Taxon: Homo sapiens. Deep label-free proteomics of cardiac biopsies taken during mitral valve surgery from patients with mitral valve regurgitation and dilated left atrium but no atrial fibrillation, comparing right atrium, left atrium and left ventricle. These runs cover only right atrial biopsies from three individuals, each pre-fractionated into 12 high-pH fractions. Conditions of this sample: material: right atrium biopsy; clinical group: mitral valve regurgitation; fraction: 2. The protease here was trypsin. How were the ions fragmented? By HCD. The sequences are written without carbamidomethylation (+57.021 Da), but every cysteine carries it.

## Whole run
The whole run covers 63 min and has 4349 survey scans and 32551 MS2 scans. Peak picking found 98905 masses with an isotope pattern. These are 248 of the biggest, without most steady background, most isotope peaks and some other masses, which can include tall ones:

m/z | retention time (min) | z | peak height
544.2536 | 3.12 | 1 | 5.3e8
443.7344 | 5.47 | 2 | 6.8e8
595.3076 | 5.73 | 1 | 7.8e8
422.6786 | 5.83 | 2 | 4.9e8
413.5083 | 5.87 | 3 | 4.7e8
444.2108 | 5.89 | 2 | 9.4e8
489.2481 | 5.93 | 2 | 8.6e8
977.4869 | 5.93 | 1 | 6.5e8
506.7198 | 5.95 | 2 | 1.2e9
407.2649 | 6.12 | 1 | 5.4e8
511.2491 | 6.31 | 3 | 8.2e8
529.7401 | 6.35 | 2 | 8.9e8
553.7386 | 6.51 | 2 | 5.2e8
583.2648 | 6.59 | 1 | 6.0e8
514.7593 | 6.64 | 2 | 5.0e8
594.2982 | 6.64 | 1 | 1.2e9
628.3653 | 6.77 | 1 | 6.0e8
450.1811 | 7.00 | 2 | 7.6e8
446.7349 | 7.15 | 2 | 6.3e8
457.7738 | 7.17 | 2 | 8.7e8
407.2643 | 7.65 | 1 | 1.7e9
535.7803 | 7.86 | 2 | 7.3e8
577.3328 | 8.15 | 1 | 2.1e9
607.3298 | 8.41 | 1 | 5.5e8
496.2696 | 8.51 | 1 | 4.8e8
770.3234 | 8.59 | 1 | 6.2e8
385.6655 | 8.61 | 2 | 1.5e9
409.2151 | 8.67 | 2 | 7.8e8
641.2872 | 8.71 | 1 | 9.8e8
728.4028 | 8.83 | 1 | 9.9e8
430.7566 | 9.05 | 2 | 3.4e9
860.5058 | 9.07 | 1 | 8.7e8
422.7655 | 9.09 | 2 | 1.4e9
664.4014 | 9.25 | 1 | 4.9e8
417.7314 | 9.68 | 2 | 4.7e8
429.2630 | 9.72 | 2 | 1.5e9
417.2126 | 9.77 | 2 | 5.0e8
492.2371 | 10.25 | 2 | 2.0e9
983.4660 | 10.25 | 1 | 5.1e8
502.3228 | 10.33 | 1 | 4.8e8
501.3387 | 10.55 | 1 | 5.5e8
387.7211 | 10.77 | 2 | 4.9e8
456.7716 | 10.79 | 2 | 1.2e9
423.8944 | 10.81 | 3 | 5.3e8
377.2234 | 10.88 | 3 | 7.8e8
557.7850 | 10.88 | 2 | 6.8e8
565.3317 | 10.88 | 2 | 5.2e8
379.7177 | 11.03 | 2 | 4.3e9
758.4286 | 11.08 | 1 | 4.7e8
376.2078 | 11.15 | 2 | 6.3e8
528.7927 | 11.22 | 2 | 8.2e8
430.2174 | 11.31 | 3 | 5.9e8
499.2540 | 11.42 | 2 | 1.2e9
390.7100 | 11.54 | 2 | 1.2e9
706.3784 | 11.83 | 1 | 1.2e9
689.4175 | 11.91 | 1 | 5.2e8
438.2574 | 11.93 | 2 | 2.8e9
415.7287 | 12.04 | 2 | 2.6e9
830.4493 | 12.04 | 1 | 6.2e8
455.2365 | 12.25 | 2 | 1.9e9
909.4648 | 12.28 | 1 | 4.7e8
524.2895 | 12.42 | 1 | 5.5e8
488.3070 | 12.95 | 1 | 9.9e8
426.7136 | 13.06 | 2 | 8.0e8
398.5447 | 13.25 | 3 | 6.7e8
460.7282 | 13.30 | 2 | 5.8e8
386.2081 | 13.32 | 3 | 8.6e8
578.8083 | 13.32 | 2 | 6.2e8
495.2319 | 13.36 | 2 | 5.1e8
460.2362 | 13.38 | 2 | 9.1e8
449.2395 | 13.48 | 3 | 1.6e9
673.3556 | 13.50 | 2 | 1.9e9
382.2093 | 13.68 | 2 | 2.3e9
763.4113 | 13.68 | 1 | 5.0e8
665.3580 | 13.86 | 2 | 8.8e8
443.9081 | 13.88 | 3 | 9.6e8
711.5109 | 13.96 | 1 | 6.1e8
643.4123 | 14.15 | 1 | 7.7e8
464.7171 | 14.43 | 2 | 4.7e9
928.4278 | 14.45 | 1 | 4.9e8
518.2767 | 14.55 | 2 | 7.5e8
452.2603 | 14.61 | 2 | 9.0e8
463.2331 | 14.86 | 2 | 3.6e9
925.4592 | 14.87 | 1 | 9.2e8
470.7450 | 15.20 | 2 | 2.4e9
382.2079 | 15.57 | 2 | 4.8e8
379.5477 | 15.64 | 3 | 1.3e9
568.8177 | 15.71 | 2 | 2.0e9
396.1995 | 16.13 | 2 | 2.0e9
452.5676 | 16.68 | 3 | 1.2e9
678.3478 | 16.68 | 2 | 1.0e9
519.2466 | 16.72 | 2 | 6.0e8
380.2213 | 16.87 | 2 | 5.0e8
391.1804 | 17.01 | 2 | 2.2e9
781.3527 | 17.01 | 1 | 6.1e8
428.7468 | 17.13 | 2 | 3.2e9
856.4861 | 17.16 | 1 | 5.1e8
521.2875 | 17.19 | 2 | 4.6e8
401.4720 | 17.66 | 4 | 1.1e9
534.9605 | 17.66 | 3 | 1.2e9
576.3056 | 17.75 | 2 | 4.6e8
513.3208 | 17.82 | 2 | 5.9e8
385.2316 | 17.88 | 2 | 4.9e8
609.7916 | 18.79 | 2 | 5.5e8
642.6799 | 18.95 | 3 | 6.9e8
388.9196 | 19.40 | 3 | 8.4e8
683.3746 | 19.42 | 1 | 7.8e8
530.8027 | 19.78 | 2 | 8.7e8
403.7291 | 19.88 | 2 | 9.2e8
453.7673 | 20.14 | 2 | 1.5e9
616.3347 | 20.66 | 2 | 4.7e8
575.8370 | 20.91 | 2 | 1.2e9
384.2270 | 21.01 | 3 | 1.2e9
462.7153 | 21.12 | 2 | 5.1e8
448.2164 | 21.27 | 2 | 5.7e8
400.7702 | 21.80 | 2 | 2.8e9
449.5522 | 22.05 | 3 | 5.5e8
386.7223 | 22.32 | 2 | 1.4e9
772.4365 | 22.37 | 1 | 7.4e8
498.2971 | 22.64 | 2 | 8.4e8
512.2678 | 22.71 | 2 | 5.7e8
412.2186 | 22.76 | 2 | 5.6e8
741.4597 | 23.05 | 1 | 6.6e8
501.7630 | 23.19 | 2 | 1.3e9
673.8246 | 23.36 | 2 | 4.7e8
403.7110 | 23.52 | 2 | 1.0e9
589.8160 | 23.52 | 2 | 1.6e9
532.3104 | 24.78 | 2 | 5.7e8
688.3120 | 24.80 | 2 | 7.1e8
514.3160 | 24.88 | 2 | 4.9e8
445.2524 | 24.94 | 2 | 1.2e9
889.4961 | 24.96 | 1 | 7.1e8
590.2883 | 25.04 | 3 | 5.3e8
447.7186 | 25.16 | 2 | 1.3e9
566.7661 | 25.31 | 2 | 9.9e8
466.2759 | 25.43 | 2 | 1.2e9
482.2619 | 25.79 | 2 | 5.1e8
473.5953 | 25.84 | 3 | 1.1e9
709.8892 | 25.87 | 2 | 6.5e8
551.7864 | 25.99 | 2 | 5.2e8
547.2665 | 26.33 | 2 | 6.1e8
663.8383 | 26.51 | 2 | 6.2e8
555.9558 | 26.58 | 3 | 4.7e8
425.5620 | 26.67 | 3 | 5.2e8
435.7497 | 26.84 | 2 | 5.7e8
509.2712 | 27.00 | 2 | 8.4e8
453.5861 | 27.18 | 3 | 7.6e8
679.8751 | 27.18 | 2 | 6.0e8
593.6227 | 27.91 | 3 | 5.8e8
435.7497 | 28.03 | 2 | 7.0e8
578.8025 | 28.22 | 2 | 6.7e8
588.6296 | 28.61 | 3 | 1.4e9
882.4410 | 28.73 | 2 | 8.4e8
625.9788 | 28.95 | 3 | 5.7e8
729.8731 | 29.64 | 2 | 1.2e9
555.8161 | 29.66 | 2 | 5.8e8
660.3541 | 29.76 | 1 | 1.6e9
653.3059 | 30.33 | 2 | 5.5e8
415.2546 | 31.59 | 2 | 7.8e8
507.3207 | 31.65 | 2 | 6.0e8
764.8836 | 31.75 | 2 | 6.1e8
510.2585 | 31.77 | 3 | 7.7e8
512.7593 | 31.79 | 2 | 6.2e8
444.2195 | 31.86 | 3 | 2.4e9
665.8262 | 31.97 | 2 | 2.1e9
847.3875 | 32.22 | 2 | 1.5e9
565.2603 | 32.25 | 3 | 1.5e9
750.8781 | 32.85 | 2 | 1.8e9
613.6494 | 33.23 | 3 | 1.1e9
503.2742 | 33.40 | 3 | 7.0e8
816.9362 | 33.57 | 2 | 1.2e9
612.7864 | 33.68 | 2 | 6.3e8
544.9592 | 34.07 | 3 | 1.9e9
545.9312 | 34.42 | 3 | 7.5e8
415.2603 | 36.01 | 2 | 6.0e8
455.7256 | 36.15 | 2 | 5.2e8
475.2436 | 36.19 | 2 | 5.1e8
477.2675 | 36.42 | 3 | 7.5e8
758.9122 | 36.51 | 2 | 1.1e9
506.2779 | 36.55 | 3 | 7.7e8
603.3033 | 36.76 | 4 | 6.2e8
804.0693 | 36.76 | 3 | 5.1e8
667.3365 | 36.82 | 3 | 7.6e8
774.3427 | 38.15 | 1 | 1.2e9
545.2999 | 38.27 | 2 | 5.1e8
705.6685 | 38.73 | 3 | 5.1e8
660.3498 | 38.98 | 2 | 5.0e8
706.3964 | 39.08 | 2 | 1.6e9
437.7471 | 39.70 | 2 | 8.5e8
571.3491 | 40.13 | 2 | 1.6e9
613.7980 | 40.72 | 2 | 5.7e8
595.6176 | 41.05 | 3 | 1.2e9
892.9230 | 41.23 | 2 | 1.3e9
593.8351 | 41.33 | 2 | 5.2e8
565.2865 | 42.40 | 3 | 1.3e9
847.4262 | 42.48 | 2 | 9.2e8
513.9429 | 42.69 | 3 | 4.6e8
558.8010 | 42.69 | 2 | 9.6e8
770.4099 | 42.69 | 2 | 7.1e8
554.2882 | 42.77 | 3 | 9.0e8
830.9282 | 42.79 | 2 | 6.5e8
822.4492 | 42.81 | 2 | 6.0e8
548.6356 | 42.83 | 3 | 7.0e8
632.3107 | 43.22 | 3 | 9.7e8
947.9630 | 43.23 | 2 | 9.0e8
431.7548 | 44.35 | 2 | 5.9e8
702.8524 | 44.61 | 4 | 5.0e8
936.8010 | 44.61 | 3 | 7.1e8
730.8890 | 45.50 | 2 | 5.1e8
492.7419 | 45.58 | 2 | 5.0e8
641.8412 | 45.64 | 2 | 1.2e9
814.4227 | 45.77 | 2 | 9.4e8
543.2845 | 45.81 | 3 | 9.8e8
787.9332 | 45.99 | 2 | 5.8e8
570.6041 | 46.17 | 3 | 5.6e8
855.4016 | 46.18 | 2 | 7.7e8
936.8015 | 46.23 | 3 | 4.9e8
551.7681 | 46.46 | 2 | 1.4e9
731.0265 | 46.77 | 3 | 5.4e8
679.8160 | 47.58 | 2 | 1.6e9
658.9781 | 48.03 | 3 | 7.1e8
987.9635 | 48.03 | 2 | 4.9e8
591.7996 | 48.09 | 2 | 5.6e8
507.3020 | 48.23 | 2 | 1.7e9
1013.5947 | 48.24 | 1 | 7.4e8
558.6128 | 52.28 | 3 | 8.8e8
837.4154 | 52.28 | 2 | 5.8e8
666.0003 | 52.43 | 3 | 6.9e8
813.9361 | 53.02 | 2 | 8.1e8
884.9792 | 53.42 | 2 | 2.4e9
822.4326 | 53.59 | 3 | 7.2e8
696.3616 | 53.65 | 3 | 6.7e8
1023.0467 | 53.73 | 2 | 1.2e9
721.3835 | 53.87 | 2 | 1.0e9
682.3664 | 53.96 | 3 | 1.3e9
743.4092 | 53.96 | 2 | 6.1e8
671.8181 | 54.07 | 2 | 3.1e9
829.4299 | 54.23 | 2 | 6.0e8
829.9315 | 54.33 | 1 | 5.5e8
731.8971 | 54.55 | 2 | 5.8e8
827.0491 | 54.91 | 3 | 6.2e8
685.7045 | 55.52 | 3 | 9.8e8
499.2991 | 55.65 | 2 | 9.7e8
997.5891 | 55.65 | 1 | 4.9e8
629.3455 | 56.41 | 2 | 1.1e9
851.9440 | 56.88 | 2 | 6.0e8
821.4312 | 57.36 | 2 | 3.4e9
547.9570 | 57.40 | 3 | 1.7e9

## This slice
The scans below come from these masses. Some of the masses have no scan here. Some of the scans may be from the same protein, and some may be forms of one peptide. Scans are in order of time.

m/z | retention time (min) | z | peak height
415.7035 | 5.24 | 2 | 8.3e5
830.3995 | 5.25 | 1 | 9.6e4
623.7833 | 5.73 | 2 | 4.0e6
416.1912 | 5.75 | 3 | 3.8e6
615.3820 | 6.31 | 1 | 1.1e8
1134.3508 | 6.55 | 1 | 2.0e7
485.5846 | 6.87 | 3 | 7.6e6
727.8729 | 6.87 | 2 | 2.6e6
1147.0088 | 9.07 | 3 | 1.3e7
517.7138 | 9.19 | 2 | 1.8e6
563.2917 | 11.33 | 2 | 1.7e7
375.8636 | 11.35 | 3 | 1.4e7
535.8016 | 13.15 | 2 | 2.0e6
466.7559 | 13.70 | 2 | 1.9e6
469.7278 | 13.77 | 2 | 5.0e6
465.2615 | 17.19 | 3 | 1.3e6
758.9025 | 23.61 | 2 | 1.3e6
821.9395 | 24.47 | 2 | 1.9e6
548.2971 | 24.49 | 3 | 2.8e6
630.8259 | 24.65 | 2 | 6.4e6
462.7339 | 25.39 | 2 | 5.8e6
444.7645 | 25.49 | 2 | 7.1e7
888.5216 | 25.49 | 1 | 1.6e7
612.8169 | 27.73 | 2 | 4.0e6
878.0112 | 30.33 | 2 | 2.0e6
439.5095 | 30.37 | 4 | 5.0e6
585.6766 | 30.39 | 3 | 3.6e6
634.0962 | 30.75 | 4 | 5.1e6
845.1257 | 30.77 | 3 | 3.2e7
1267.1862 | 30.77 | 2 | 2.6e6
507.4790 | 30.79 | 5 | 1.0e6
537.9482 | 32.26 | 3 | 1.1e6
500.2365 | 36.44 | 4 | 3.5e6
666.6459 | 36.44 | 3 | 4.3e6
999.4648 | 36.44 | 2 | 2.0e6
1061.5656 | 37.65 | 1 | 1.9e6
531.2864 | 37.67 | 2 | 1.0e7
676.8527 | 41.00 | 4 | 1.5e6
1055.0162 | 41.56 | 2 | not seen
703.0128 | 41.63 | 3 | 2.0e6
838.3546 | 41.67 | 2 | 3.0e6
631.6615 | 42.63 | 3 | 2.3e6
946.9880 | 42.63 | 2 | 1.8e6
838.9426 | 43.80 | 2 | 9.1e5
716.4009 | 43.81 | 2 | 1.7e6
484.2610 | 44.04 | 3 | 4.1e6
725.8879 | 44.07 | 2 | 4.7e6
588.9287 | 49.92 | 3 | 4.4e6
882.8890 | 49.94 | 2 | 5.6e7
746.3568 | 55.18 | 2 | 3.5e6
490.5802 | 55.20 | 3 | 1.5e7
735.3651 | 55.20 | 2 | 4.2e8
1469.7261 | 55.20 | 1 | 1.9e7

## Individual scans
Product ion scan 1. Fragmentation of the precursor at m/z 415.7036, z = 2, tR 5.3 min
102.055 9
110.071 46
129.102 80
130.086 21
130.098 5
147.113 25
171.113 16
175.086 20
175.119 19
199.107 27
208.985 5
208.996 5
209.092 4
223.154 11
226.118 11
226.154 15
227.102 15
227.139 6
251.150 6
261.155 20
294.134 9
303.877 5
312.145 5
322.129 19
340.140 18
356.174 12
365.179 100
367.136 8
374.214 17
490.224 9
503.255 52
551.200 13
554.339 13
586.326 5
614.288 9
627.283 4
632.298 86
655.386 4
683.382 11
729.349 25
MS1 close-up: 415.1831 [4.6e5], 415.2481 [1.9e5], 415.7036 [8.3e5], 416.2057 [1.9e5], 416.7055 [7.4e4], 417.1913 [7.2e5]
Fragment assignments:
  365.179 y6++
  632.298 y5
  503.255 y4
  199.107 b2
  729.349 y6
  175.119 y1
  374.214 y3
  171.113 a2
  227.102 int PE
  356.174 y6-H2O++
  614.288 y5-H2O
  102.055 immonium E
  209.092 int PE-H2O
First choice: TPEEAQR (almost certain)
From: Endosialin (CD248, Q9HCU0)

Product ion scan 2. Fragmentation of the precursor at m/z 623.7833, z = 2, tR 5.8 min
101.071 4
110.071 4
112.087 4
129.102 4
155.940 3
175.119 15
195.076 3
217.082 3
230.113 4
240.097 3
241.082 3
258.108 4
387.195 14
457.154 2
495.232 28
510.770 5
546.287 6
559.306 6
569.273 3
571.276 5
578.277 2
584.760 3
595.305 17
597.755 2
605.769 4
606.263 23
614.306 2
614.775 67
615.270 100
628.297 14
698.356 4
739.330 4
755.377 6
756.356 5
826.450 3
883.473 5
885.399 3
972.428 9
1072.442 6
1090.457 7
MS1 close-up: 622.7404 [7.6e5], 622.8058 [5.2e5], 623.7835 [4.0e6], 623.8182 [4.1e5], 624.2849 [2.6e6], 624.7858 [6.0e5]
Fragment assignments:
  615.270 prec-NH3++
  614.775 prec-H2O++
  495.232 y8++
  175.119 y1
  628.297 y5-NH3
  387.195 y6++
  972.428 y8-NH3
  1072.442 b9
  756.356 y6-NH3
  571.276 y4-NH3
  258.108 b2
  112.087 immonium R-NH3
  101.071 a1
  230.113 a2
  240.097 b2-H2O
  885.399 y7-NH3
  241.082 b2-NH3
  217.082 int ES
  457.154 b4-NH3
First choice: QESEQGPCRR (highly likely)
From: Insulin-like growth factor-binding protein 5 (IGFBP5, P24593)

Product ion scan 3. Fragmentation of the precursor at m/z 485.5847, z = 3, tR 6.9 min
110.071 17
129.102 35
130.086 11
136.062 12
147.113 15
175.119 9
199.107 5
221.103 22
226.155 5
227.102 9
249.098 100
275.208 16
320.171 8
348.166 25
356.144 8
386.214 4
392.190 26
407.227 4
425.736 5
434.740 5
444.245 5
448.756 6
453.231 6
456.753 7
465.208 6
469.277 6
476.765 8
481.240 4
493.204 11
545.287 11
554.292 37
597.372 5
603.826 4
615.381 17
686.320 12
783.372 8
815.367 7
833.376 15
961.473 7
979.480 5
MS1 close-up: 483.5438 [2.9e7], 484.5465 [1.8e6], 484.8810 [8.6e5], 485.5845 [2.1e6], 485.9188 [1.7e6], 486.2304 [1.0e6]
Fragment assignments:
  249.098 b2
  554.292 y9++
  129.102 y1-H2O
  348.166 b3
  221.103 a2
  615.381 y5
  110.071 immonium H
  275.208 y2
  147.113 y1
  545.287 y9-H2O++
  493.204 int PEEH
  130.086 y1-NH3
  227.102 int PE
  320.171 a3
  356.144 int PEE
  469.277 int PKDK
  226.155 int PK
  199.107 int PE-CO
  597.372 y5-H2O
  603.826 y10++
First choice: (pyro)-QHVPEEHPKDKK (highly likely)
From: Protein unc-45 homolog B (UNC45B, Q8IWX7)

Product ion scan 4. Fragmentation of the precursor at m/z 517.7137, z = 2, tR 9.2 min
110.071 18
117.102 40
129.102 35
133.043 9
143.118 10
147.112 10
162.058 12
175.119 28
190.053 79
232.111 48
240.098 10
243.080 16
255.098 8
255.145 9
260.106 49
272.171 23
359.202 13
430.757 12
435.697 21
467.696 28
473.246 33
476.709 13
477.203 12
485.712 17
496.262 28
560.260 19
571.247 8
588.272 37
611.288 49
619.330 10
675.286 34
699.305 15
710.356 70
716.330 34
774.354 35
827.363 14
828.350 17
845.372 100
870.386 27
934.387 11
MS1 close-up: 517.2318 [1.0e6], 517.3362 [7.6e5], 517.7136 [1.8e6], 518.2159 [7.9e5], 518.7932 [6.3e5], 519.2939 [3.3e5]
Fragment assignments:
  845.372 y7
  190.053 b1
  588.272 y5
  716.330 y6
  473.246 y4
  175.119 y1
  272.171 y2
  828.350 y7-NH3
  485.712 prec-CH4SO++
  699.305 y6-NH3
  827.363 y7-H2O
  359.202 y3
  162.058 a1
  255.145 y2-NH3
  571.247 y5-NH3
  255.098 b2-CH4SO
First choice: (ac)-M(ox)EQDNSPR (almost certain)
From: Protein phosphatase 1 regulatory subunit 1A (PPP1R1A, Q13522)
Likely co-fragmented peptide: VCVDTHM(ox)R/2 at m/z 517.23, with b2 260.106, y4 560.260, y5 675.286, y6 774.354, y7 934.387

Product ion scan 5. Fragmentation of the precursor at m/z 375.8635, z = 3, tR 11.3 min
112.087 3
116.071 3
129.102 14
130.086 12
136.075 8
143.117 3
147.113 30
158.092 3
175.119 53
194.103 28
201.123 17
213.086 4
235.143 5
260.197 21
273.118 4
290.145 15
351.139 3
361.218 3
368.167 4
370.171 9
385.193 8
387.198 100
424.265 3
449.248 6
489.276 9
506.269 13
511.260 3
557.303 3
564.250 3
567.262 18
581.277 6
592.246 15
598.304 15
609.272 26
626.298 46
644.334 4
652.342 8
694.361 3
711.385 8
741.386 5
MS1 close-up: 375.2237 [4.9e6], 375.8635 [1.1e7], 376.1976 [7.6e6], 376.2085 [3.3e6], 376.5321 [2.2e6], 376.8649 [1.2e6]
Fragment assignments:
  387.198 y3
  175.119 y1
  626.298 b6
  194.103 y3++
  609.272 b6-NH3
  290.145 y2
  598.304 a6
  506.269 y9++
  370.171 y3-NH3
  385.193 b3
  449.248 y8++
  741.386 y7
  213.086 int PD
  273.118 y2-NH3
  644.334 y6
  368.167 b3-NH3
  557.303 y5
  158.092 y1-NH3
  112.087 immonium R-NH3
First choice: NNRPSGIPDR (almost certain)
From: Immunoglobulin lambda variable 3-19 (IGLV3-19, P01714)

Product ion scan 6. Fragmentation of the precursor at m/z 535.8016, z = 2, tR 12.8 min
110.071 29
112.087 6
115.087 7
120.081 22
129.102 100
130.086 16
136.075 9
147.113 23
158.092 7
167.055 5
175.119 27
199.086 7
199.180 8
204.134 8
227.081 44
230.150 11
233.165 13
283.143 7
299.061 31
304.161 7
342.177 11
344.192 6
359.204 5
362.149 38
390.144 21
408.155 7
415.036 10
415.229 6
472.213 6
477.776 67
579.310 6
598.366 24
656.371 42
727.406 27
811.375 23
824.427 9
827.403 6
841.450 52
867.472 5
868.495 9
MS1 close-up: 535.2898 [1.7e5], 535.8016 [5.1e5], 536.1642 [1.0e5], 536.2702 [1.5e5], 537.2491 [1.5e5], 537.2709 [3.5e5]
Fragment assignments:
  841.450 y8
  656.371 y6
  727.406 y7
  175.119 y1
  230.150 b2
  342.177 y3-NH3
  824.427 y8-NH3
  158.092 y1-NH3
  344.192 b3
  415.229 b4
  112.087 immonium R-NH3
  359.204 y3
First choice: TKNAPSLPSR (almost certain)
From: PALM2-AKAP2 fusion protein (PALM2AKAP2, Q9Y2D5)

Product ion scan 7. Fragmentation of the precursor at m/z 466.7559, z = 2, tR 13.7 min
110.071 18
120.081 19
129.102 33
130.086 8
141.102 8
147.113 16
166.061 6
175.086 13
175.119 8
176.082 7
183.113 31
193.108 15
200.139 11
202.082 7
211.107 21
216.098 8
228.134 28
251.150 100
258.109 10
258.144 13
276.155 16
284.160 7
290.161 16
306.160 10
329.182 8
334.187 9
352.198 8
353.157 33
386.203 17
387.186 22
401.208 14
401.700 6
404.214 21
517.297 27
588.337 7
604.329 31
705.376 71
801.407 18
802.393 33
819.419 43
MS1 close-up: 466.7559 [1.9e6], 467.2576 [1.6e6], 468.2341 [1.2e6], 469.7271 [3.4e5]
Fragment assignments:
  705.376 y6
  819.419 y7
  129.102 y1-H2O
  802.393 y7-NH3
  604.329 y5
  228.134 b2
  517.297 y4
  387.186 y3-NH3
  211.107 b2-NH3
  404.214 y3
  801.407 y7-H2O
  386.203 y3-H2O
  276.155 y2
  147.113 y1
  401.208 y7-H2O++
  258.144 y2-H2O
  200.139 a2
  258.109 int QE
  329.182 b3
  130.086 y1-NH3
  216.098 int NT
  401.700 y7-NH3++
First choice: LNTSIQEK (almost certain)
From: Protein unc-45 homolog B (UNC45B, Q8IWX7)

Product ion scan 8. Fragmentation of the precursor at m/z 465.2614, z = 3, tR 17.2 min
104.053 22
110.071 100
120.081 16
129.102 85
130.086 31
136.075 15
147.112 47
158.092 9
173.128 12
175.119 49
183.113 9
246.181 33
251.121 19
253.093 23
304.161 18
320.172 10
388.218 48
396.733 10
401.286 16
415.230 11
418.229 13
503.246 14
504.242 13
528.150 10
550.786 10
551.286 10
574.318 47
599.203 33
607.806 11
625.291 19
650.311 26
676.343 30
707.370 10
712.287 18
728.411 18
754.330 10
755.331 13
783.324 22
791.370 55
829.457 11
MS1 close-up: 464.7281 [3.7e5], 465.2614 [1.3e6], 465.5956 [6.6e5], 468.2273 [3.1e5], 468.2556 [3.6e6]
Fragment assignments:
  129.102 y1-H2O
  574.318 y6
  147.112 y1
  246.181 y2
  130.086 y1-NH3
  136.075 immonium Y
  418.229 y4
  707.370 b6
First choice: KYKSEALGVGDVK (highly likely)
From: Testin (TES, Q9UGI8)

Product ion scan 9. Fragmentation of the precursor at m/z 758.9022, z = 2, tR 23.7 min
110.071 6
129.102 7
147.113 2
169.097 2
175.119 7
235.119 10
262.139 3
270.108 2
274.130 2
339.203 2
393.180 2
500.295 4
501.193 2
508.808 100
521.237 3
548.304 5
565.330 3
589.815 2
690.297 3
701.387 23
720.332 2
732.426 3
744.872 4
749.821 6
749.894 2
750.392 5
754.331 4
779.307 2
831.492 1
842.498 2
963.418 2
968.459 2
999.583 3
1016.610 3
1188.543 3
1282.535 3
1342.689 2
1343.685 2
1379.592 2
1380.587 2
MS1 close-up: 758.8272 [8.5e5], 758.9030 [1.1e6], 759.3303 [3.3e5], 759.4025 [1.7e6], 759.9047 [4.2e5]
Fragment assignments:
  508.808 y9++
  701.387 y14++
  235.119 int PH
  175.119 y1
  110.071 immonium H
  548.304 y4-NH3
  750.392 prec-NH3++
  500.295 y9-NH3++
  565.330 y4
  999.583 y9-NH3
  732.426 y6-NH3
  1016.610 y9
  270.108 int GDP
  749.894 prec-H2O++
  169.097 int PA
  339.203 int PAVA
  501.193 b6
  1343.685 b14 iso1
  1342.689 b14
  831.492 y7-NH3
First choice: DGVGGDPAVALPHRR (highly likely)
From: Protein ERGIC-53 (LMAN1, P49257)

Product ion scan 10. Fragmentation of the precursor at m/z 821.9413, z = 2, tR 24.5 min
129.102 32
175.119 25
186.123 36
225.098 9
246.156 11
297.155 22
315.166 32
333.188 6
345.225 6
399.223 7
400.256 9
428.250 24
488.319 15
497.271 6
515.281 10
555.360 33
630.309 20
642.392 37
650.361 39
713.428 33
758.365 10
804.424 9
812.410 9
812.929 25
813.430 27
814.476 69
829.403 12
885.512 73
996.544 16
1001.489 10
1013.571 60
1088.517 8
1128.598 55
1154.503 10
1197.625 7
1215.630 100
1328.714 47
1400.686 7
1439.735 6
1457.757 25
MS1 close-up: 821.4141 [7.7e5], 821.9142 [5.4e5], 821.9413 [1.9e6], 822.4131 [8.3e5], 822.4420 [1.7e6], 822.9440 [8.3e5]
Fragment assignments:
  1215.630 y12
  885.512 y9
  814.476 y8
  1013.571 y10
  1128.598 y11
  1328.714 y13
  642.392 y6
  186.123 b2
  555.360 y5
  713.428 y7
  315.166 b3
  813.430 prec-NH3++
  812.929 prec-H2O++
  1457.757 y14
  175.119 y1
  428.250 b4
  297.155 b3-H2O
  630.309 b6
  996.544 y10-NH3
  829.403 b8
  246.156 y2
  1001.489 b10
  515.281 b5
  758.365 b7
  400.256 a4
  1088.517 b11
  1197.625 y12-H2O
  1439.735 y14-H2O
  345.225 y3
  497.271 b5-H2O
First choice: GKELSDQATASPIVAR (almost certain)
From: WD repeat-containing protein 44 (WDR44, Q5JSH3)

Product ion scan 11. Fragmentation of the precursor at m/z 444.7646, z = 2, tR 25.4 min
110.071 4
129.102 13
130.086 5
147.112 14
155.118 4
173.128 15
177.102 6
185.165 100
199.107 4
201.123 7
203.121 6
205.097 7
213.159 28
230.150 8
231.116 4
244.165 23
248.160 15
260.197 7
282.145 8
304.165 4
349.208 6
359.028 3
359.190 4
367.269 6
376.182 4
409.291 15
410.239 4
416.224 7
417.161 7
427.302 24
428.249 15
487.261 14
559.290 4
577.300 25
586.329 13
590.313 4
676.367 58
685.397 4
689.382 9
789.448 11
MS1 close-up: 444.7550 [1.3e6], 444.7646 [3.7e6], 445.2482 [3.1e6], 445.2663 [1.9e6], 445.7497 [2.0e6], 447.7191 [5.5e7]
Fragment assignments:
  185.165 a2
  676.367 y6
  213.159 b2
  577.300 y5
  248.160 y2
  428.249 y4-H2O
  147.112 y1
  129.102 y1-H2O
  789.448 y7
  230.150 y2-H2O
  203.121 int VM-CO
  349.208 y3
  130.086 y1-NH3
  199.107 int PT
  559.290 y5-H2O
  231.116 int VM
First choice: VIVMPTTK (almost certain)
From: Isoleucine--tRNA ligase, mitochondrial (IARS2, Q9NSE4)

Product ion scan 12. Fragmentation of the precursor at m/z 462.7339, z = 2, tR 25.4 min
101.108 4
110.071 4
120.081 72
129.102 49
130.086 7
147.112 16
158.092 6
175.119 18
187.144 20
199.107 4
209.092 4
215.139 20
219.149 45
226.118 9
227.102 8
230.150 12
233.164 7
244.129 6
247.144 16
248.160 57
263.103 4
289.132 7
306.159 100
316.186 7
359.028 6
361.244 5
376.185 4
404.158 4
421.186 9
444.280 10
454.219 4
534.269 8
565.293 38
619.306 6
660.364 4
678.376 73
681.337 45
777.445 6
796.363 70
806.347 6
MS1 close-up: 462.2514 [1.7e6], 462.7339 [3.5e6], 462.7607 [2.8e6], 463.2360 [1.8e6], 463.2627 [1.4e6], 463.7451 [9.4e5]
Fragment assignments:
  306.159 y2
  120.081 immonium F
  796.363 y6
  681.337 y5
  175.119 y1
  421.186 y3
  226.118 b2-H2O
  534.269 y4
  227.102 b2-NH3
  289.132 y2-NH3
  158.092 y1-NH3
  619.306 b5
  244.129 b2
  101.108 a1
  404.158 y3-NH3
  454.219 prec-NH3++
  376.185 int DFI
  263.103 int DF
First choice: KDFIDMR (almost certain)
From: Protein unc-45 homolog B (UNC45B, Q8IWX7)

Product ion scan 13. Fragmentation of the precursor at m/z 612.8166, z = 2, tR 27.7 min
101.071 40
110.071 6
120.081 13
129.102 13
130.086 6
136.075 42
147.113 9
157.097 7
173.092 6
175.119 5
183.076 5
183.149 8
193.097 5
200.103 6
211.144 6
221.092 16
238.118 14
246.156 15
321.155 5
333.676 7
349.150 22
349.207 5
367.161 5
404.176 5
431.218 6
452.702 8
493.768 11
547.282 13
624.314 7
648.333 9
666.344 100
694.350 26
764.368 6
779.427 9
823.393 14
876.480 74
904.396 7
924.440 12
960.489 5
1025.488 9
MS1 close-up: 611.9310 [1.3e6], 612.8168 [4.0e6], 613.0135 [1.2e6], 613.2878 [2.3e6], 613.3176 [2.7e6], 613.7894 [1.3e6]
Fragment assignments:
  666.344 y6
  876.480 y8
  136.075 immonium Y
  101.071 immonium Q
  349.150 b3
  221.092 b2
  129.102 y1-H2O
  493.768 y9-H2O++
  779.427 y7
  147.113 y1
  648.333 y6-H2O
  183.149 int PL-CO
  333.676 y6++
  130.086 y1-NH3
  211.144 int PL
  349.207 y3
  193.097 a2
  321.155 a3
First choice: YGQPLPGYTTK (almost certain)
From: Insulin-like growth factor-binding protein 3 (IGFBP3, P17936)

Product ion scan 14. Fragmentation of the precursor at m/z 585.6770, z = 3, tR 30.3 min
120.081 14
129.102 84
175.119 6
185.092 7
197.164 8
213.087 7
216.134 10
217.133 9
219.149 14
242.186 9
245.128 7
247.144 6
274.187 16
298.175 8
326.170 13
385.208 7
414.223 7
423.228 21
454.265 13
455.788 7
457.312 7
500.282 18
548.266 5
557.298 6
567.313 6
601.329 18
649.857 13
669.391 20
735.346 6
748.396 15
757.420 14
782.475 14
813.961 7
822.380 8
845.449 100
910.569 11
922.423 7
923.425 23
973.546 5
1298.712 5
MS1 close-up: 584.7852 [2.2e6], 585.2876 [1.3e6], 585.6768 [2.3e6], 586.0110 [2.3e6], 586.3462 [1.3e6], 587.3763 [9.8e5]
Fragment assignments:
  845.449 y7
  423.228 y7++
  669.391 b6
  601.329 y5
  500.282 y4
  274.187 y2
  748.396 y6
  120.081 immonium F
  757.420 y13++
  782.475 b7
  326.170 int PDL
  454.265 int KPDL
  649.857 y11++
  910.569 b8
  216.134 int SK
  217.133 int PF-CO
  242.186 b2
  213.087 int PD
  185.092 int PD-CO
  457.312 b4
  455.788 b8++
  813.961 y14++
  414.223 y7-H2O++
  245.128 int PF
  175.119 y1
  1298.712 y11
  973.546 y8
First choice: KISKPDLKPFTPEVR (almost certain)
From: Microtubule-associated protein 1A (MAP1A, P78559)

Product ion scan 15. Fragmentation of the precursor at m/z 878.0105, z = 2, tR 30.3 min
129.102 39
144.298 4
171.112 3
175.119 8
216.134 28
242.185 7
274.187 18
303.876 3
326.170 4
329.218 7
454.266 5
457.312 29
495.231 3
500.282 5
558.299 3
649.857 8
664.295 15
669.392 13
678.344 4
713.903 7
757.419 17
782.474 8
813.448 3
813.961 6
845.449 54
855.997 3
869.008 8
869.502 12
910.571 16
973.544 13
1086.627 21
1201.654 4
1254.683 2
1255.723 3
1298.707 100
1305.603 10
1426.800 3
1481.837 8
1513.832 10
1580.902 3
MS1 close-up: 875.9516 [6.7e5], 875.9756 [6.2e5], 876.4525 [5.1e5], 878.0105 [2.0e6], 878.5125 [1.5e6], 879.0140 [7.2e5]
Same neutral mass as scan 14, in a different charge state and at about the same time. The peaks in common include that scan's y2, y4, y7, y8, y11, y11++, y13++ and y14++.
Fragment assignments:
  1298.707 y11
  845.449 y7
  457.312 b4
  216.134 int SK
  1086.627 y9
  274.187 y2
  757.419 y13++
  910.571 b8
  669.392 b6
  973.544 y8
  869.502 prec-NH3++
  1513.832 y13
  649.857 y11++
  1481.837 b13
  175.119 y1
  869.008 prec-H2O++
  782.474 b7
  242.185 b2
  329.218 b3
  713.903 y12++
  813.961 y14++
  500.282 y4
  454.266 int KPDL
  326.170 int PDL
  1201.654 y10
  1426.800 y12
  1580.902 b14
First choice: KISKPDLKPFTPEVR (almost certain)
From: Microtubule-associated protein 1A (MAP1A, P78559)

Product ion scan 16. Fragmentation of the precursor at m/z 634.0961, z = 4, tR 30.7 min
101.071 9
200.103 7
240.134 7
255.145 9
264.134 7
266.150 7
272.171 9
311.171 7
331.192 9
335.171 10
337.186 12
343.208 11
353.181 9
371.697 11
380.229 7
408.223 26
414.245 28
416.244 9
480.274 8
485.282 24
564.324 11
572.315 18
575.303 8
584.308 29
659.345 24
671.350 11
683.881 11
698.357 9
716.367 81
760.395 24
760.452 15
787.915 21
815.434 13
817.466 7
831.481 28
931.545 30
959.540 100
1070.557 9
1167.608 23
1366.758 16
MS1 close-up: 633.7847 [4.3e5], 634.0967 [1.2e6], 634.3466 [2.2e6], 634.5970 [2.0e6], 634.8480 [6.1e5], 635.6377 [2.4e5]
Fragment assignments:
  959.540 b10
  716.367 y8
  931.545 a10
  584.308 y13++
  414.245 y4
  831.481 b9
  408.223 y9++
  659.345 y7
  485.282 y5
  1167.608 y13
  787.915 y18++
  572.315 y6
  1366.758 b15
  760.452 b8
  815.434 y9
  337.186 int PPAA
  564.324 b6
  683.881 b15++
  343.208 y3
  255.145 y2-NH3
  416.244 b9++
  353.181 int APPS
  1070.557 y12
  331.192 b7++
  272.171 y2
  101.071 immonium Q
  698.357 y8-H2O
  575.303 y13-H2O++
  480.274 b10++
  240.134 b3
  311.171 int PAAA
  200.103 int AQ
  266.150 int PAP
First choice: AAPRPAPVAQPPAAAPPSAVGSSAAAPR (almost certain)
From: Coiled-coil-helix-coiled-coil-helix domain-containing protein 2 (CHCHD2, Q9Y6H1) (or a close relative)

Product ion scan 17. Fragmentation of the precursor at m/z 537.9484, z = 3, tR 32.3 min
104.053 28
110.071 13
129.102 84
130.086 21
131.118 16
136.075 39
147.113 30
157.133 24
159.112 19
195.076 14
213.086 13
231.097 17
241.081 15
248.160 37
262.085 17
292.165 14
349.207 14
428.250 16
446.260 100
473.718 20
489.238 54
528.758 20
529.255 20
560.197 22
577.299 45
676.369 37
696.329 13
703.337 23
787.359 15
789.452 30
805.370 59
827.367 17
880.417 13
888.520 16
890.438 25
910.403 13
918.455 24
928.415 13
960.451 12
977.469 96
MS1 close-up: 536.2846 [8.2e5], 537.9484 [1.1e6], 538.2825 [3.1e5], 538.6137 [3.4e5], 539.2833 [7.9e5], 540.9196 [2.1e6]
Against scan 11, this peptide measures about 723.31 Da heavier. Recurring here: that scan's y1, y2, y3, y5, y6 and y7.
Fragment assignments:
  446.260 y4
  129.102 y1-H2O
  805.370 b7-H2O
  577.299 y5
  136.075 immonium Y
  248.160 y2
  676.369 y6
  789.452 y7
  147.113 y1
  104.053 immonium M
  918.455 b8-H2O
  130.086 y1-NH3
  231.097 a2
  428.250 y4-H2O
  888.520 y8
  241.081 b2-H2O
  292.165 int YK
  349.207 y3
First choice: EESSYKVIVMPTTK (almost certain)
From: Isoleucine--tRNA ligase, mitochondrial (IARS2, Q9NSE4)

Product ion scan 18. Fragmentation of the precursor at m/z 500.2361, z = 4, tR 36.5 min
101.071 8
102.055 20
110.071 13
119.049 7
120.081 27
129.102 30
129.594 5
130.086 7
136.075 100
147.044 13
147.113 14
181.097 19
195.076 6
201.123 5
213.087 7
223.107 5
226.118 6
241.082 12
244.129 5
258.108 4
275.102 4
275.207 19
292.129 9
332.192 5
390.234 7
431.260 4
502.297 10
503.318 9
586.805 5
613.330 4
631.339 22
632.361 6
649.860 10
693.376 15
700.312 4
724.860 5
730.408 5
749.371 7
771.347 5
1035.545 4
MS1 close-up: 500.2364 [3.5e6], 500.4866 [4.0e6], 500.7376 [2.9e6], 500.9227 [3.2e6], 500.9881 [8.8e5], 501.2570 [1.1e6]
Fragment assignments:
  136.075 immonium Y
  129.102 y1-H2O
  120.081 immonium F
  102.055 immonium E
  275.207 y2
  147.113 y1
  110.071 immonium H
  503.318 y4
  292.129 b2
  101.071 immonium Q
  130.086 y1-NH3
  390.234 y3
  632.361 y5
  244.129 int DK
  724.860 y11++
  586.805 y9++
  129.594 y2-NH3++
  275.102 b2-NH3
  1035.545 y8
  258.108 int QE
First choice: YQEEFEHFQQELDKK (almost certain)
From: Protein ERGIC-53 (LMAN1, P49257)
Likely co-fragmented peptide: LQEAEEAVEAVNAK/3 at m/z 500.92, with y3 332.192, y4 431.260, y5 502.297, y6 631.339, b6 700.312, y7 730.408, b7 771.347

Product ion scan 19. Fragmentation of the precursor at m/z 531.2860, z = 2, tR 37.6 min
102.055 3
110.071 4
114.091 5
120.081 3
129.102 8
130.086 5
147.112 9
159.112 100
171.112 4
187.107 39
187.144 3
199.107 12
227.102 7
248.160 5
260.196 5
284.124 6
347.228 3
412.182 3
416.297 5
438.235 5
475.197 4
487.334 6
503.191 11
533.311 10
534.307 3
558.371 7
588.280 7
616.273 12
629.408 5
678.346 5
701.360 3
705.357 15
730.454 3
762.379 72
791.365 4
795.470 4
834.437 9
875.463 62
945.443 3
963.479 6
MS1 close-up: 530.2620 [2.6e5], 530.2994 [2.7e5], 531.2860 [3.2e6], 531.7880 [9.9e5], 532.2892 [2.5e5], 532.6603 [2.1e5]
Fragment assignments:
  159.112 a2
  762.379 y7
  875.463 y8
  187.107 b2
  705.357 y6
  533.311 y4
  147.112 y1
  129.102 y1-H2O
  260.196 y2
  130.086 y1-NH3
  438.235 y8++
  171.112 int LG
First choice: SVLGGDCLLK (almost certain)
From: Tyrosine-protein kinase CSK (CSK, P41240)

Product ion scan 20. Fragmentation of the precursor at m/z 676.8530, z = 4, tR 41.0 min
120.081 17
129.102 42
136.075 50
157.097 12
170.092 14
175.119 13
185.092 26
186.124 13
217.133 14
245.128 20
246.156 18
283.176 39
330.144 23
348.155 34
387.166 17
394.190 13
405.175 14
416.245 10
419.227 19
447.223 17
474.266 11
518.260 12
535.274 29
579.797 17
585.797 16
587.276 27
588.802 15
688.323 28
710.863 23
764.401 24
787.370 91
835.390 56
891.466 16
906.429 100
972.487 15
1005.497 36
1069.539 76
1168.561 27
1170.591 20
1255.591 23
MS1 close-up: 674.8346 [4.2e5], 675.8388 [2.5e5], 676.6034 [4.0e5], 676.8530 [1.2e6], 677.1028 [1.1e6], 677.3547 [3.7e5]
Fragment assignments:
  787.370 y6
  1069.539 y9
  283.176 int PGK
  535.274 y9++
  764.401 y13++
  710.863 b12++
  1170.591 y10
  246.156 y2
  120.081 immonium F
  579.797 b10-H2O++
  585.797 y10++
  972.487 y8
  588.802 b10++
  175.119 y1
  394.190 y6++
First choice: RAFKENLETSPFITPGKPWEEAR as its M+1 isotope (highly likely)
From: Rho GTPase-activating protein 35 (ARHGAP35, Q9NRY4)

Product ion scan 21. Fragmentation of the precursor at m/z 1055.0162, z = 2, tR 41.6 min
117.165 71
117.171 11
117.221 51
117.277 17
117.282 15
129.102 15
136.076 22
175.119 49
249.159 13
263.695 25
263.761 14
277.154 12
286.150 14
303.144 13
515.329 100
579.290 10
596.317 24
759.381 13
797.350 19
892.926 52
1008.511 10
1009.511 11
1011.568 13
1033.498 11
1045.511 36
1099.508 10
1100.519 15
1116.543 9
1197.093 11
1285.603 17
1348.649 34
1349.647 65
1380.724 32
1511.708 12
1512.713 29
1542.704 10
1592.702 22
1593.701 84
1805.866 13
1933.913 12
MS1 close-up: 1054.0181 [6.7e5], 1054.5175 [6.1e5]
Fragment assignments:
  515.329 y4
  1593.701 b13 iso1
  1349.647 y12 iso1
  175.119 y1
  1348.649 y12
  1512.713 y13 iso1
  596.317 b4
  1592.702 b13
  136.076 immonium Y
  286.150 y2-NH3
  759.381 b5
  249.159 a2
  277.154 b2
  1511.708 y13
  1009.511 y8 iso1
  1008.511 y8
  579.290 b4-NH3
First choice: YLYRYPGGESYQDLVQR as its M+2 isotope (highly likely)
From: 6-phosphofructo-2-kinase/fructose-2,6-bisphosphatase 2 (PFKFB2, O60825)

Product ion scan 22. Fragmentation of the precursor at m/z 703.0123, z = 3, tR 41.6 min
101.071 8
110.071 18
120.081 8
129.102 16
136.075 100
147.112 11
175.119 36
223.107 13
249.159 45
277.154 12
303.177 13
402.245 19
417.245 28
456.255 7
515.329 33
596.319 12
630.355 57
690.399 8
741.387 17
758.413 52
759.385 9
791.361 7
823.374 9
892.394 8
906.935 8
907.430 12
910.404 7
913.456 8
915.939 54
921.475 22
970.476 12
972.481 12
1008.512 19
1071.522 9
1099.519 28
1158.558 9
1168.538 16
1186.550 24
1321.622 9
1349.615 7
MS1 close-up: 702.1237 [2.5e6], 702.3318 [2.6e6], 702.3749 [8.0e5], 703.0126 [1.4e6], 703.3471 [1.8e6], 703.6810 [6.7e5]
Fragment assignments:
  136.075 immonium Y
  630.355 y5
  915.939 y15++
  758.413 y6
  249.159 a2
  175.119 y1
  515.329 y4
  1099.519 b9
  1186.550 b10
  921.475 y7
  402.245 y3
  1008.512 y8
  741.387 y6-NH3
  1168.538 b10-H2O
  303.177 y2
  277.154 b2
  970.476 b8
  907.430 y15-NH3++
  972.481 y16++
  596.319 b4
  1321.622 a11
  759.385 b5
  1071.522 a9
  1158.558 a10
  906.935 y15-H2O++
  101.071 immonium Q
  913.456 b7
  1349.615 b11
First choice: YLYRYPGGESYQDLVQR (almost certain)
From: 6-phosphofructo-2-kinase/fructose-2,6-bisphosphatase 2 (PFKFB2, O60825)

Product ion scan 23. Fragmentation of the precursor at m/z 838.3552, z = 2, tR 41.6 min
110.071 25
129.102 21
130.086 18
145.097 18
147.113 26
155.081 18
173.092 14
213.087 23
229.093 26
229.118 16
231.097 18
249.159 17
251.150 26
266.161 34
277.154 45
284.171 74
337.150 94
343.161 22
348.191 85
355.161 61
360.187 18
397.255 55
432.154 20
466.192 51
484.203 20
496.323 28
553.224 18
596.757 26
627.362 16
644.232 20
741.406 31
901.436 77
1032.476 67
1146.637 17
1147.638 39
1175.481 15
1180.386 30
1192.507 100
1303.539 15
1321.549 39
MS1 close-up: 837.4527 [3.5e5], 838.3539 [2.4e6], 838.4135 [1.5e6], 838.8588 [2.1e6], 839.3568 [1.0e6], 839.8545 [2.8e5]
Fragment assignments:
  1192.507 y9
  337.150 b4-H2O
  901.436 y7
  284.171 y2
  1032.476 y8
  355.161 b4
  397.255 y3
  466.192 b5-H2O
  1321.549 y10
  266.161 y2-H2O
  741.406 y6
  1180.386 b10
  496.323 y4
  147.113 y1
  251.150 int LH
  596.757 y9++
  110.071 immonium H
  213.087 int TE-H2O
  129.102 y1-H2O
  644.232 b6
  484.203 b5
  145.097 int AT-CO
  231.097 int TE
  130.086 y1-NH3
  155.081 a2
  627.362 y5
  1175.481 y9-NH3
  1303.539 y10-H2O
  173.092 int AT
First choice: (pyro)-QAATECMCNMVLHK (almost certain)
From: Protein unc-45 homolog B (UNC45B, Q8IWX7)

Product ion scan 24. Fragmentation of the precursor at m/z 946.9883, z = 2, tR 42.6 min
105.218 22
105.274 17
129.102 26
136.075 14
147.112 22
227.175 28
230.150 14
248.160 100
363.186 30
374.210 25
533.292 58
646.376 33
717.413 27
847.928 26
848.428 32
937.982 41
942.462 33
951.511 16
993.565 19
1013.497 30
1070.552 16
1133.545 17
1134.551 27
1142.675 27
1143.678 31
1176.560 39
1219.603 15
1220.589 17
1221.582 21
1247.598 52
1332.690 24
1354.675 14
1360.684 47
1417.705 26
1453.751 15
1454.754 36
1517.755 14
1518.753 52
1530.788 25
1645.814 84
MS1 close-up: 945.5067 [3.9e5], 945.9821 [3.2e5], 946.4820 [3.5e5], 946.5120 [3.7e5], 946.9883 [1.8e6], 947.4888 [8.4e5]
Fragment assignments:
  248.160 y2
  1645.814 b16
  533.292 y5
  1247.598 b12
  1360.684 b13
  937.982 prec-H2O++
  1176.560 b11
  646.376 y6
  942.462 b9
  363.186 y3
  1013.497 b10
  717.413 y7
  1417.705 b14
  129.102 y1-H2O
  1530.788 b15
  1332.690 a13
  147.112 y1
  951.511 y9
  1219.603 a12
  136.075 immonium Y
  230.150 y2-H2O
First choice: AGREQTGLEAYALGLDTK (almost certain)
From: Lanosterol synthase (LSS, P48449)

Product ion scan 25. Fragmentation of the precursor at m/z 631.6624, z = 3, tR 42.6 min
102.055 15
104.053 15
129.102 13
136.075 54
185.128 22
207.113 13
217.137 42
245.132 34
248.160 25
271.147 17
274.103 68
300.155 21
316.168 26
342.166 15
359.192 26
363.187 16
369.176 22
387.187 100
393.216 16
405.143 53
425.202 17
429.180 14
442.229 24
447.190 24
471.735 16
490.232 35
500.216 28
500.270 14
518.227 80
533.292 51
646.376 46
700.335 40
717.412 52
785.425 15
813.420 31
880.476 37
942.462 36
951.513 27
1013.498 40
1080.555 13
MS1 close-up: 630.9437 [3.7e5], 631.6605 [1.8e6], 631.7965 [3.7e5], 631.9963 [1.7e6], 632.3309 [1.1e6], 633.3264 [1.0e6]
The same neutral mass as scan 24, at another charge and at about the same time. Recurring here: that scan's b9, b10, y2, y3, y5, y6, y7 and y9.
Fragment assignments:
  387.187 int GLDT
  136.075 immonium Y
  717.412 y7
  533.292 y5
  646.376 y6
  700.335 b7
  1013.498 b10
  880.476 y8
  942.462 b9
  813.420 b8
  951.513 y9
  248.160 y2
  300.155 int GLE
  471.735 b9++
  363.187 y3
  102.055 immonium E
  785.425 a8
  1080.555 y10
  129.102 y1-H2O
First choice: AGREQTGLEAYALGLDTK (almost certain)
From: Lanosterol synthase (LSS, P48449)

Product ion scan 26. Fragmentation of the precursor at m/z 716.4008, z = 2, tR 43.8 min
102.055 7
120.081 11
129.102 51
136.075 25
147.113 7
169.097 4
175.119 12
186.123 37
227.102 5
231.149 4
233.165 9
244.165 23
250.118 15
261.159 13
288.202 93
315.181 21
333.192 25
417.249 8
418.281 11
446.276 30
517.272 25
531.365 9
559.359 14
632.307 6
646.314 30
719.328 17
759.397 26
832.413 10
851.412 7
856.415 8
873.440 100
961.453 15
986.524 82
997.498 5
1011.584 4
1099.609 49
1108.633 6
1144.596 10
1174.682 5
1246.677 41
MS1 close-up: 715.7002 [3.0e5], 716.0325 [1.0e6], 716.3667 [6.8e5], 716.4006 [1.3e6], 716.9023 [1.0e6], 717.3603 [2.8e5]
Fragment assignments:
  873.440 y8
  288.202 y2
  986.524 y9
  1099.609 y10
  1246.677 y11
  186.123 b2
  446.276 b4
  646.314 y6
  759.397 y7
  333.192 b3
  517.272 y5
  315.181 b3-H2O
  559.359 b5
  261.159 int FL
  175.119 y1
  120.081 immonium F
  418.281 a4
  1144.596 b11
  531.365 a5
  233.165 int FL-CO
  856.415 y8-NH3
  102.055 immonium E
  169.097 b2-NH3
First choice: GKFLINLEGGDIR (almost certain)
From: Isoleucine--tRNA ligase, mitochondrial (IARS2, Q9NSE4)

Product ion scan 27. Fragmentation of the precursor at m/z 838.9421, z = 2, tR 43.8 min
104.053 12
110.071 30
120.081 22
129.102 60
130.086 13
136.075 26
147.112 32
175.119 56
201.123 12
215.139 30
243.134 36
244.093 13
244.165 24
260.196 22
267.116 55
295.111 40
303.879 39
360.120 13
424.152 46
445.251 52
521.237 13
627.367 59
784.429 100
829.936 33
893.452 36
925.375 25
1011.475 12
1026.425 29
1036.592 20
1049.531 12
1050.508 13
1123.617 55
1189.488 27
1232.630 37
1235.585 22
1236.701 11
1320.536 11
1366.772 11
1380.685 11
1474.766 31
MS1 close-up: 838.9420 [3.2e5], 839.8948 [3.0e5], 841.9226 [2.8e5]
Fragment assignments:
  784.429 y7
  627.367 y11++
  175.119 y1
  267.116 a2
  1123.617 y10-NH3
  445.251 y4
  424.152 b3
  295.111 b2
  1232.630 b10
  893.452 b7
  243.134 int EL
  829.936 prec-H2O++
  215.139 int EL-CO
  136.075 immonium Y
  1036.592 y9-NH3
  104.053 immonium M
  201.123 int LS
  1236.701 y11-NH3
First choice: MYELSLRPIEGNVR (highly likely)
From: Rho GTPase-activating protein 35 (ARHGAP35, Q9NRY4)

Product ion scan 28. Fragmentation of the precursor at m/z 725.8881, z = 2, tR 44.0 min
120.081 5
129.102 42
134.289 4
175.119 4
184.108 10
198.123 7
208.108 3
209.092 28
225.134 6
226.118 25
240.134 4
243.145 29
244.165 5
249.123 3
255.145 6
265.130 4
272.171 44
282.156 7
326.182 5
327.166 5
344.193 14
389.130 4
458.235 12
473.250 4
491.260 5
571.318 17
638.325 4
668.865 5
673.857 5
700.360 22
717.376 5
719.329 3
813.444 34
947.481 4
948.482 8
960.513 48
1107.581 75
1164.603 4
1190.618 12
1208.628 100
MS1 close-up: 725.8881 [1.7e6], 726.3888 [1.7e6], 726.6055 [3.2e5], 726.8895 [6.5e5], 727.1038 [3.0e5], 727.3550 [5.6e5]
Fragment assignments:
  1208.628 y10
  1107.581 y9
  960.513 y8
  272.171 y2
  813.444 y7
  243.145 b2
  226.118 b2-NH3
  700.360 y6
  571.318 y5
  344.193 b3
  458.235 y4
  1190.618 y10-H2O
  255.145 y2-NH3
  225.134 b2-H2O
  491.260 b4
  326.182 b3-H2O
  120.081 immonium F
  668.865 y11++
  327.166 b3-NH3
  717.376 prec-NH3++
  638.325 b5
  175.119 y1
  473.250 b4-H2O
  249.123 int TF
First choice: NKTFFLEIGEPR (almost certain)
From: Sodium/calcium exchanger 1 (SLC8A1, P32418)

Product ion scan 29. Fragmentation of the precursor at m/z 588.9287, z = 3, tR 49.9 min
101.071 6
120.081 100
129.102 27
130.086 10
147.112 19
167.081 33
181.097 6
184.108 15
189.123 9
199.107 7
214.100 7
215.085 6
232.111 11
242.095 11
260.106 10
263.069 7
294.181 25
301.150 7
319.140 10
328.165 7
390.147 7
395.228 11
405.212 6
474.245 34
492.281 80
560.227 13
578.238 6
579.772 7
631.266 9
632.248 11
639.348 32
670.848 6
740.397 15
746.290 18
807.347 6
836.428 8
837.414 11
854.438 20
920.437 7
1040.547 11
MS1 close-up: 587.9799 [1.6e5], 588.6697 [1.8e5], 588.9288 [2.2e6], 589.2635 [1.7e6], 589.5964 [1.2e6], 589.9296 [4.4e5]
Fragment assignments:
  120.081 immonium F
  492.281 y4
  639.348 y5
  129.102 y1-H2O
  294.181 y2
  854.438 y7
  147.112 y1
  746.290 b7-H2O
  740.397 y6
  560.227 b5-H2O
  837.414 y7-NH3
  242.095 b2-H2O
  632.248 b6-NH3
  395.228 y3
  232.111 a2
  319.140 int FGN
  260.106 b2
  130.086 y1-NH3
  631.266 b6-H2O
  836.428 y7-H2O
  199.107 int PT
  263.069 int DM(ox)
  390.147 b3-NH3
  181.097 int PT-H2O
  101.071 a1
  578.238 b5
First choice: QMFGNADM(ox)NTFPTFK (almost certain)
From: ATP synthase peripheral stalk subunit F6, mitochondrial (ATP5PF, P18859)

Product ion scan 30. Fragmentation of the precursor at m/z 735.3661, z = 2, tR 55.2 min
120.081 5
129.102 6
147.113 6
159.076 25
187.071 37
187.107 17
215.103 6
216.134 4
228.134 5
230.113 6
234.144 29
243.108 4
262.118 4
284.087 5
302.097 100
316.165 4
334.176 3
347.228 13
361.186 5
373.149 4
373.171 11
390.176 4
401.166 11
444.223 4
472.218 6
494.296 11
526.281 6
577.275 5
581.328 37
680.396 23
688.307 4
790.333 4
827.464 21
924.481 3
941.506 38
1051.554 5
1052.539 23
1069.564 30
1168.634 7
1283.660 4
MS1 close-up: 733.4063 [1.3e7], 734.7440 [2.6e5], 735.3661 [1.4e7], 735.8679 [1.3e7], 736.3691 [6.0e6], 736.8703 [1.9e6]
Fragment assignments:
  302.097 b3
  941.506 y8
  581.328 y5
  187.071 b2
  1069.564 y9
  234.144 y2
  159.076 a2
  1052.539 y9-NH3
  680.396 y6
  827.464 y7
  187.107 int VS
  347.228 y3
  494.296 y4
  401.166 b4
  373.171 a4
  1168.634 y10
  526.281 y9-H2O++
  147.113 y1
  129.102 y1-H2O
  215.103 int DV
  284.087 b3-H2O
  1051.554 y9-H2O
  228.134 int VQ
  361.186 int NFV
  120.081 immonium F
  243.108 int QN
  390.176 int QNF
  316.165 int FVS-H2O
  1283.660 y11
  216.134 y2-H2O
  790.333 b7
  262.118 int NF
  924.481 y8-NH3
  334.176 int FVS
First choice: DADVQNFVSFISK (almost certain)
From: Enoyl-CoA delta isomerase 1, mitochondrial (ECI1, P42126)

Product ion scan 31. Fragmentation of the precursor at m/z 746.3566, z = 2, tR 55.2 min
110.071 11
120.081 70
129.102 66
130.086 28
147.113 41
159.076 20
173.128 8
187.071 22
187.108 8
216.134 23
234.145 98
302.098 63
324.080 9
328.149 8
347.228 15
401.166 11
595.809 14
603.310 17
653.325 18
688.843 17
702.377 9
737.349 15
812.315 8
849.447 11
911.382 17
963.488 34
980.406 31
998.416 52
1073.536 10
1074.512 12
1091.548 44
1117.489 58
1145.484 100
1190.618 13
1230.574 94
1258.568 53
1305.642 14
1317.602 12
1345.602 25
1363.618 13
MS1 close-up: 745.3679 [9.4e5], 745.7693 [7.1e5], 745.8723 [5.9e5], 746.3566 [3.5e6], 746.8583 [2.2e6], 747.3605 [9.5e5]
Fragment assignments: none
First choice: unassigned

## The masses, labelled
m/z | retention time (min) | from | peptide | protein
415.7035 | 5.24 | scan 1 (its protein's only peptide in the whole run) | TPEEAQR | CD248 (rests on one peptide)
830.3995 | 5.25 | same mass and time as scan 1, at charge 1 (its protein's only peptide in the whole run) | TPEEAQR | CD248 (rests on one peptide)
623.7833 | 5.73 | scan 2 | QESEQGPCRR | IGFBP5
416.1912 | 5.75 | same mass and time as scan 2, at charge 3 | QESEQGPCRR | IGFBP5
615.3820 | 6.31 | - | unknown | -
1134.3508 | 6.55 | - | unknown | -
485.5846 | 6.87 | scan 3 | (pyro)-QHVPEEHPKDKK | UNC45B
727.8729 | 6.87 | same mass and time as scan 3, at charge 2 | (pyro)-QHVPEEHPKDKK | UNC45B
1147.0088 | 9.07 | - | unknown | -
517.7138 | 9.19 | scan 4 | (ac)-M(ox)EQDNSPR | PPP1R1A
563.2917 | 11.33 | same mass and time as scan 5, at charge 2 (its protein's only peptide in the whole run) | NNRPSGIPDR | IGLV3-19 (rests on one peptide)
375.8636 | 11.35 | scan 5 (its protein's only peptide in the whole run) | NNRPSGIPDR | IGLV3-19 (rests on one peptide)
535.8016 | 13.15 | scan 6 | TKNAPSLPSR | PALM2AKAP2
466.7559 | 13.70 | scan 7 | LNTSIQEK | UNC45B
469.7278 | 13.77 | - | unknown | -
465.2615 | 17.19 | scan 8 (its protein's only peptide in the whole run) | KYKSEALGVGDVK | TES (rests on one peptide)
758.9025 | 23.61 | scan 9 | DGVGGDPAVALPHRR | LMAN1
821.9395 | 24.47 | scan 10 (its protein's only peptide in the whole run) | GKELSDQATASPIVAR | WDR44 (rests on one peptide)
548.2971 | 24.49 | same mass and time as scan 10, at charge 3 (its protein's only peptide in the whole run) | GKELSDQATASPIVAR | WDR44 (rests on one peptide)
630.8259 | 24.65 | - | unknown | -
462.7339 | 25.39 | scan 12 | KDFIDMR | UNC45B
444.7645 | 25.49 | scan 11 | VIVMPTTK | IARS2
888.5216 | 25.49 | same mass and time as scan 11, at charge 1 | VIVMPTTK | IARS2
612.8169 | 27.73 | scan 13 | YGQPLPGYTTK | IGFBP3
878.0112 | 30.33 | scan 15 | KISKPDLKPFTPEVR | MAP1A
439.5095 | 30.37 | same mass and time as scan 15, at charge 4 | KISKPDLKPFTPEVR | MAP1A
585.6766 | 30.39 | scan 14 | KISKPDLKPFTPEVR | MAP1A
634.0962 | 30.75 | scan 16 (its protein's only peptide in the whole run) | AAPRPAPVAQPPAAAPPSAVGSSAAAPR | CHCHD2 (or a close relative) (rests on one peptide)
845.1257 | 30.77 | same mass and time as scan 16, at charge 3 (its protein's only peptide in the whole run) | AAPRPAPVAQPPAAAPPSAVGSSAAAPR | CHCHD2 (or a close relative) (rests on one peptide)
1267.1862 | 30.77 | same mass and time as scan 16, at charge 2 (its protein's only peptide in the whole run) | AAPRPAPVAQPPAAAPPSAVGSSAAAPR | CHCHD2 (or a close relative) (rests on one peptide)
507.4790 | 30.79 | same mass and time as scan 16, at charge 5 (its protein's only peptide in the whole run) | AAPRPAPVAQPPAAAPPSAVGSSAAAPR | CHCHD2 (or a close relative) (rests on one peptide)
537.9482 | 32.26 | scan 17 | EESSYKVIVMPTTK | IARS2
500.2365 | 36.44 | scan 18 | YQEEFEHFQQELDKK | LMAN1
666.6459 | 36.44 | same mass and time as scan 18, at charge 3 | YQEEFEHFQQELDKK | LMAN1
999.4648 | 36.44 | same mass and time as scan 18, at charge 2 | YQEEFEHFQQELDKK | LMAN1
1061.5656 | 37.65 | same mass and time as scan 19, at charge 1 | SVLGGDCLLK | CSK
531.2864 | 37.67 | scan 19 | SVLGGDCLLK | CSK
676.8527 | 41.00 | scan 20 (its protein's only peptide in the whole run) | RAFKENLETSPFITPGKPWEEAR as its M+1 isotope | ARHGAP35 (rests on one peptide)
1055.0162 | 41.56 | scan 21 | YLYRYPGGESYQDLVQR as its M+2 isotope | PFKFB2
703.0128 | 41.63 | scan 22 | YLYRYPGGESYQDLVQR | PFKFB2
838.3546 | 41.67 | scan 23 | (pyro)-QAATECMCNMVLHK | UNC45B
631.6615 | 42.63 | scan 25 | AGREQTGLEAYALGLDTK | LSS
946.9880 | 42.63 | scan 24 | AGREQTGLEAYALGLDTK | LSS
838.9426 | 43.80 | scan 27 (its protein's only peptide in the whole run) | MYELSLRPIEGNVR | ARHGAP35 (rests on one peptide)
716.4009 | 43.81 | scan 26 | GKFLINLEGGDIR | IARS2
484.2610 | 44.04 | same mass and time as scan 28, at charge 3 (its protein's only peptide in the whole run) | NKTFFLEIGEPR | SLC8A1 (rests on one peptide)
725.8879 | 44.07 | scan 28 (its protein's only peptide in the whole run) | NKTFFLEIGEPR | SLC8A1 (rests on one peptide)
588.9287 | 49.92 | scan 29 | QMFGNADM(ox)NTFPTFK | ATP5PF
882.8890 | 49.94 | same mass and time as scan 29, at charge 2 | QMFGNADM(ox)NTFPTFK | ATP5PF
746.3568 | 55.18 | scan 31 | unknown | -
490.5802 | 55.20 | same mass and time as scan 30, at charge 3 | DADVQNFVSFISK | ECI1
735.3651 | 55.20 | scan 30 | DADVQNFVSFISK | ECI1
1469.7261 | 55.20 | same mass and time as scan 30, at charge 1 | DADVQNFVSFISK | ECI1

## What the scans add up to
- Scans 3, 7, 12 and 23: 4 peptides of Protein unc-45 homolog B (UNC45B, Q8IWX7). These scans cover residues 120-127, 604-621 and 779-792 of its 931 residues.
- Scans 9 and 18: 2 peptides of Protein ERGIC-53 (LMAN1, P49257). These scans cover residues 31-45 and 289-303 of its 510 residues.
- Scans 11, 17 and 26: 3 peptides of Isoleucine--tRNA ligase, mitochondrial (IARS2, Q9NSE4). These scans cover residues 958-984 of its 1012 residues.
- Scans 20 and 27: 2 peptides of Rho GTPase-activating protein 35 (ARHGAP35, Q9NRY4). These scans cover residues 434-456 and 632-645 of its 1499 residues.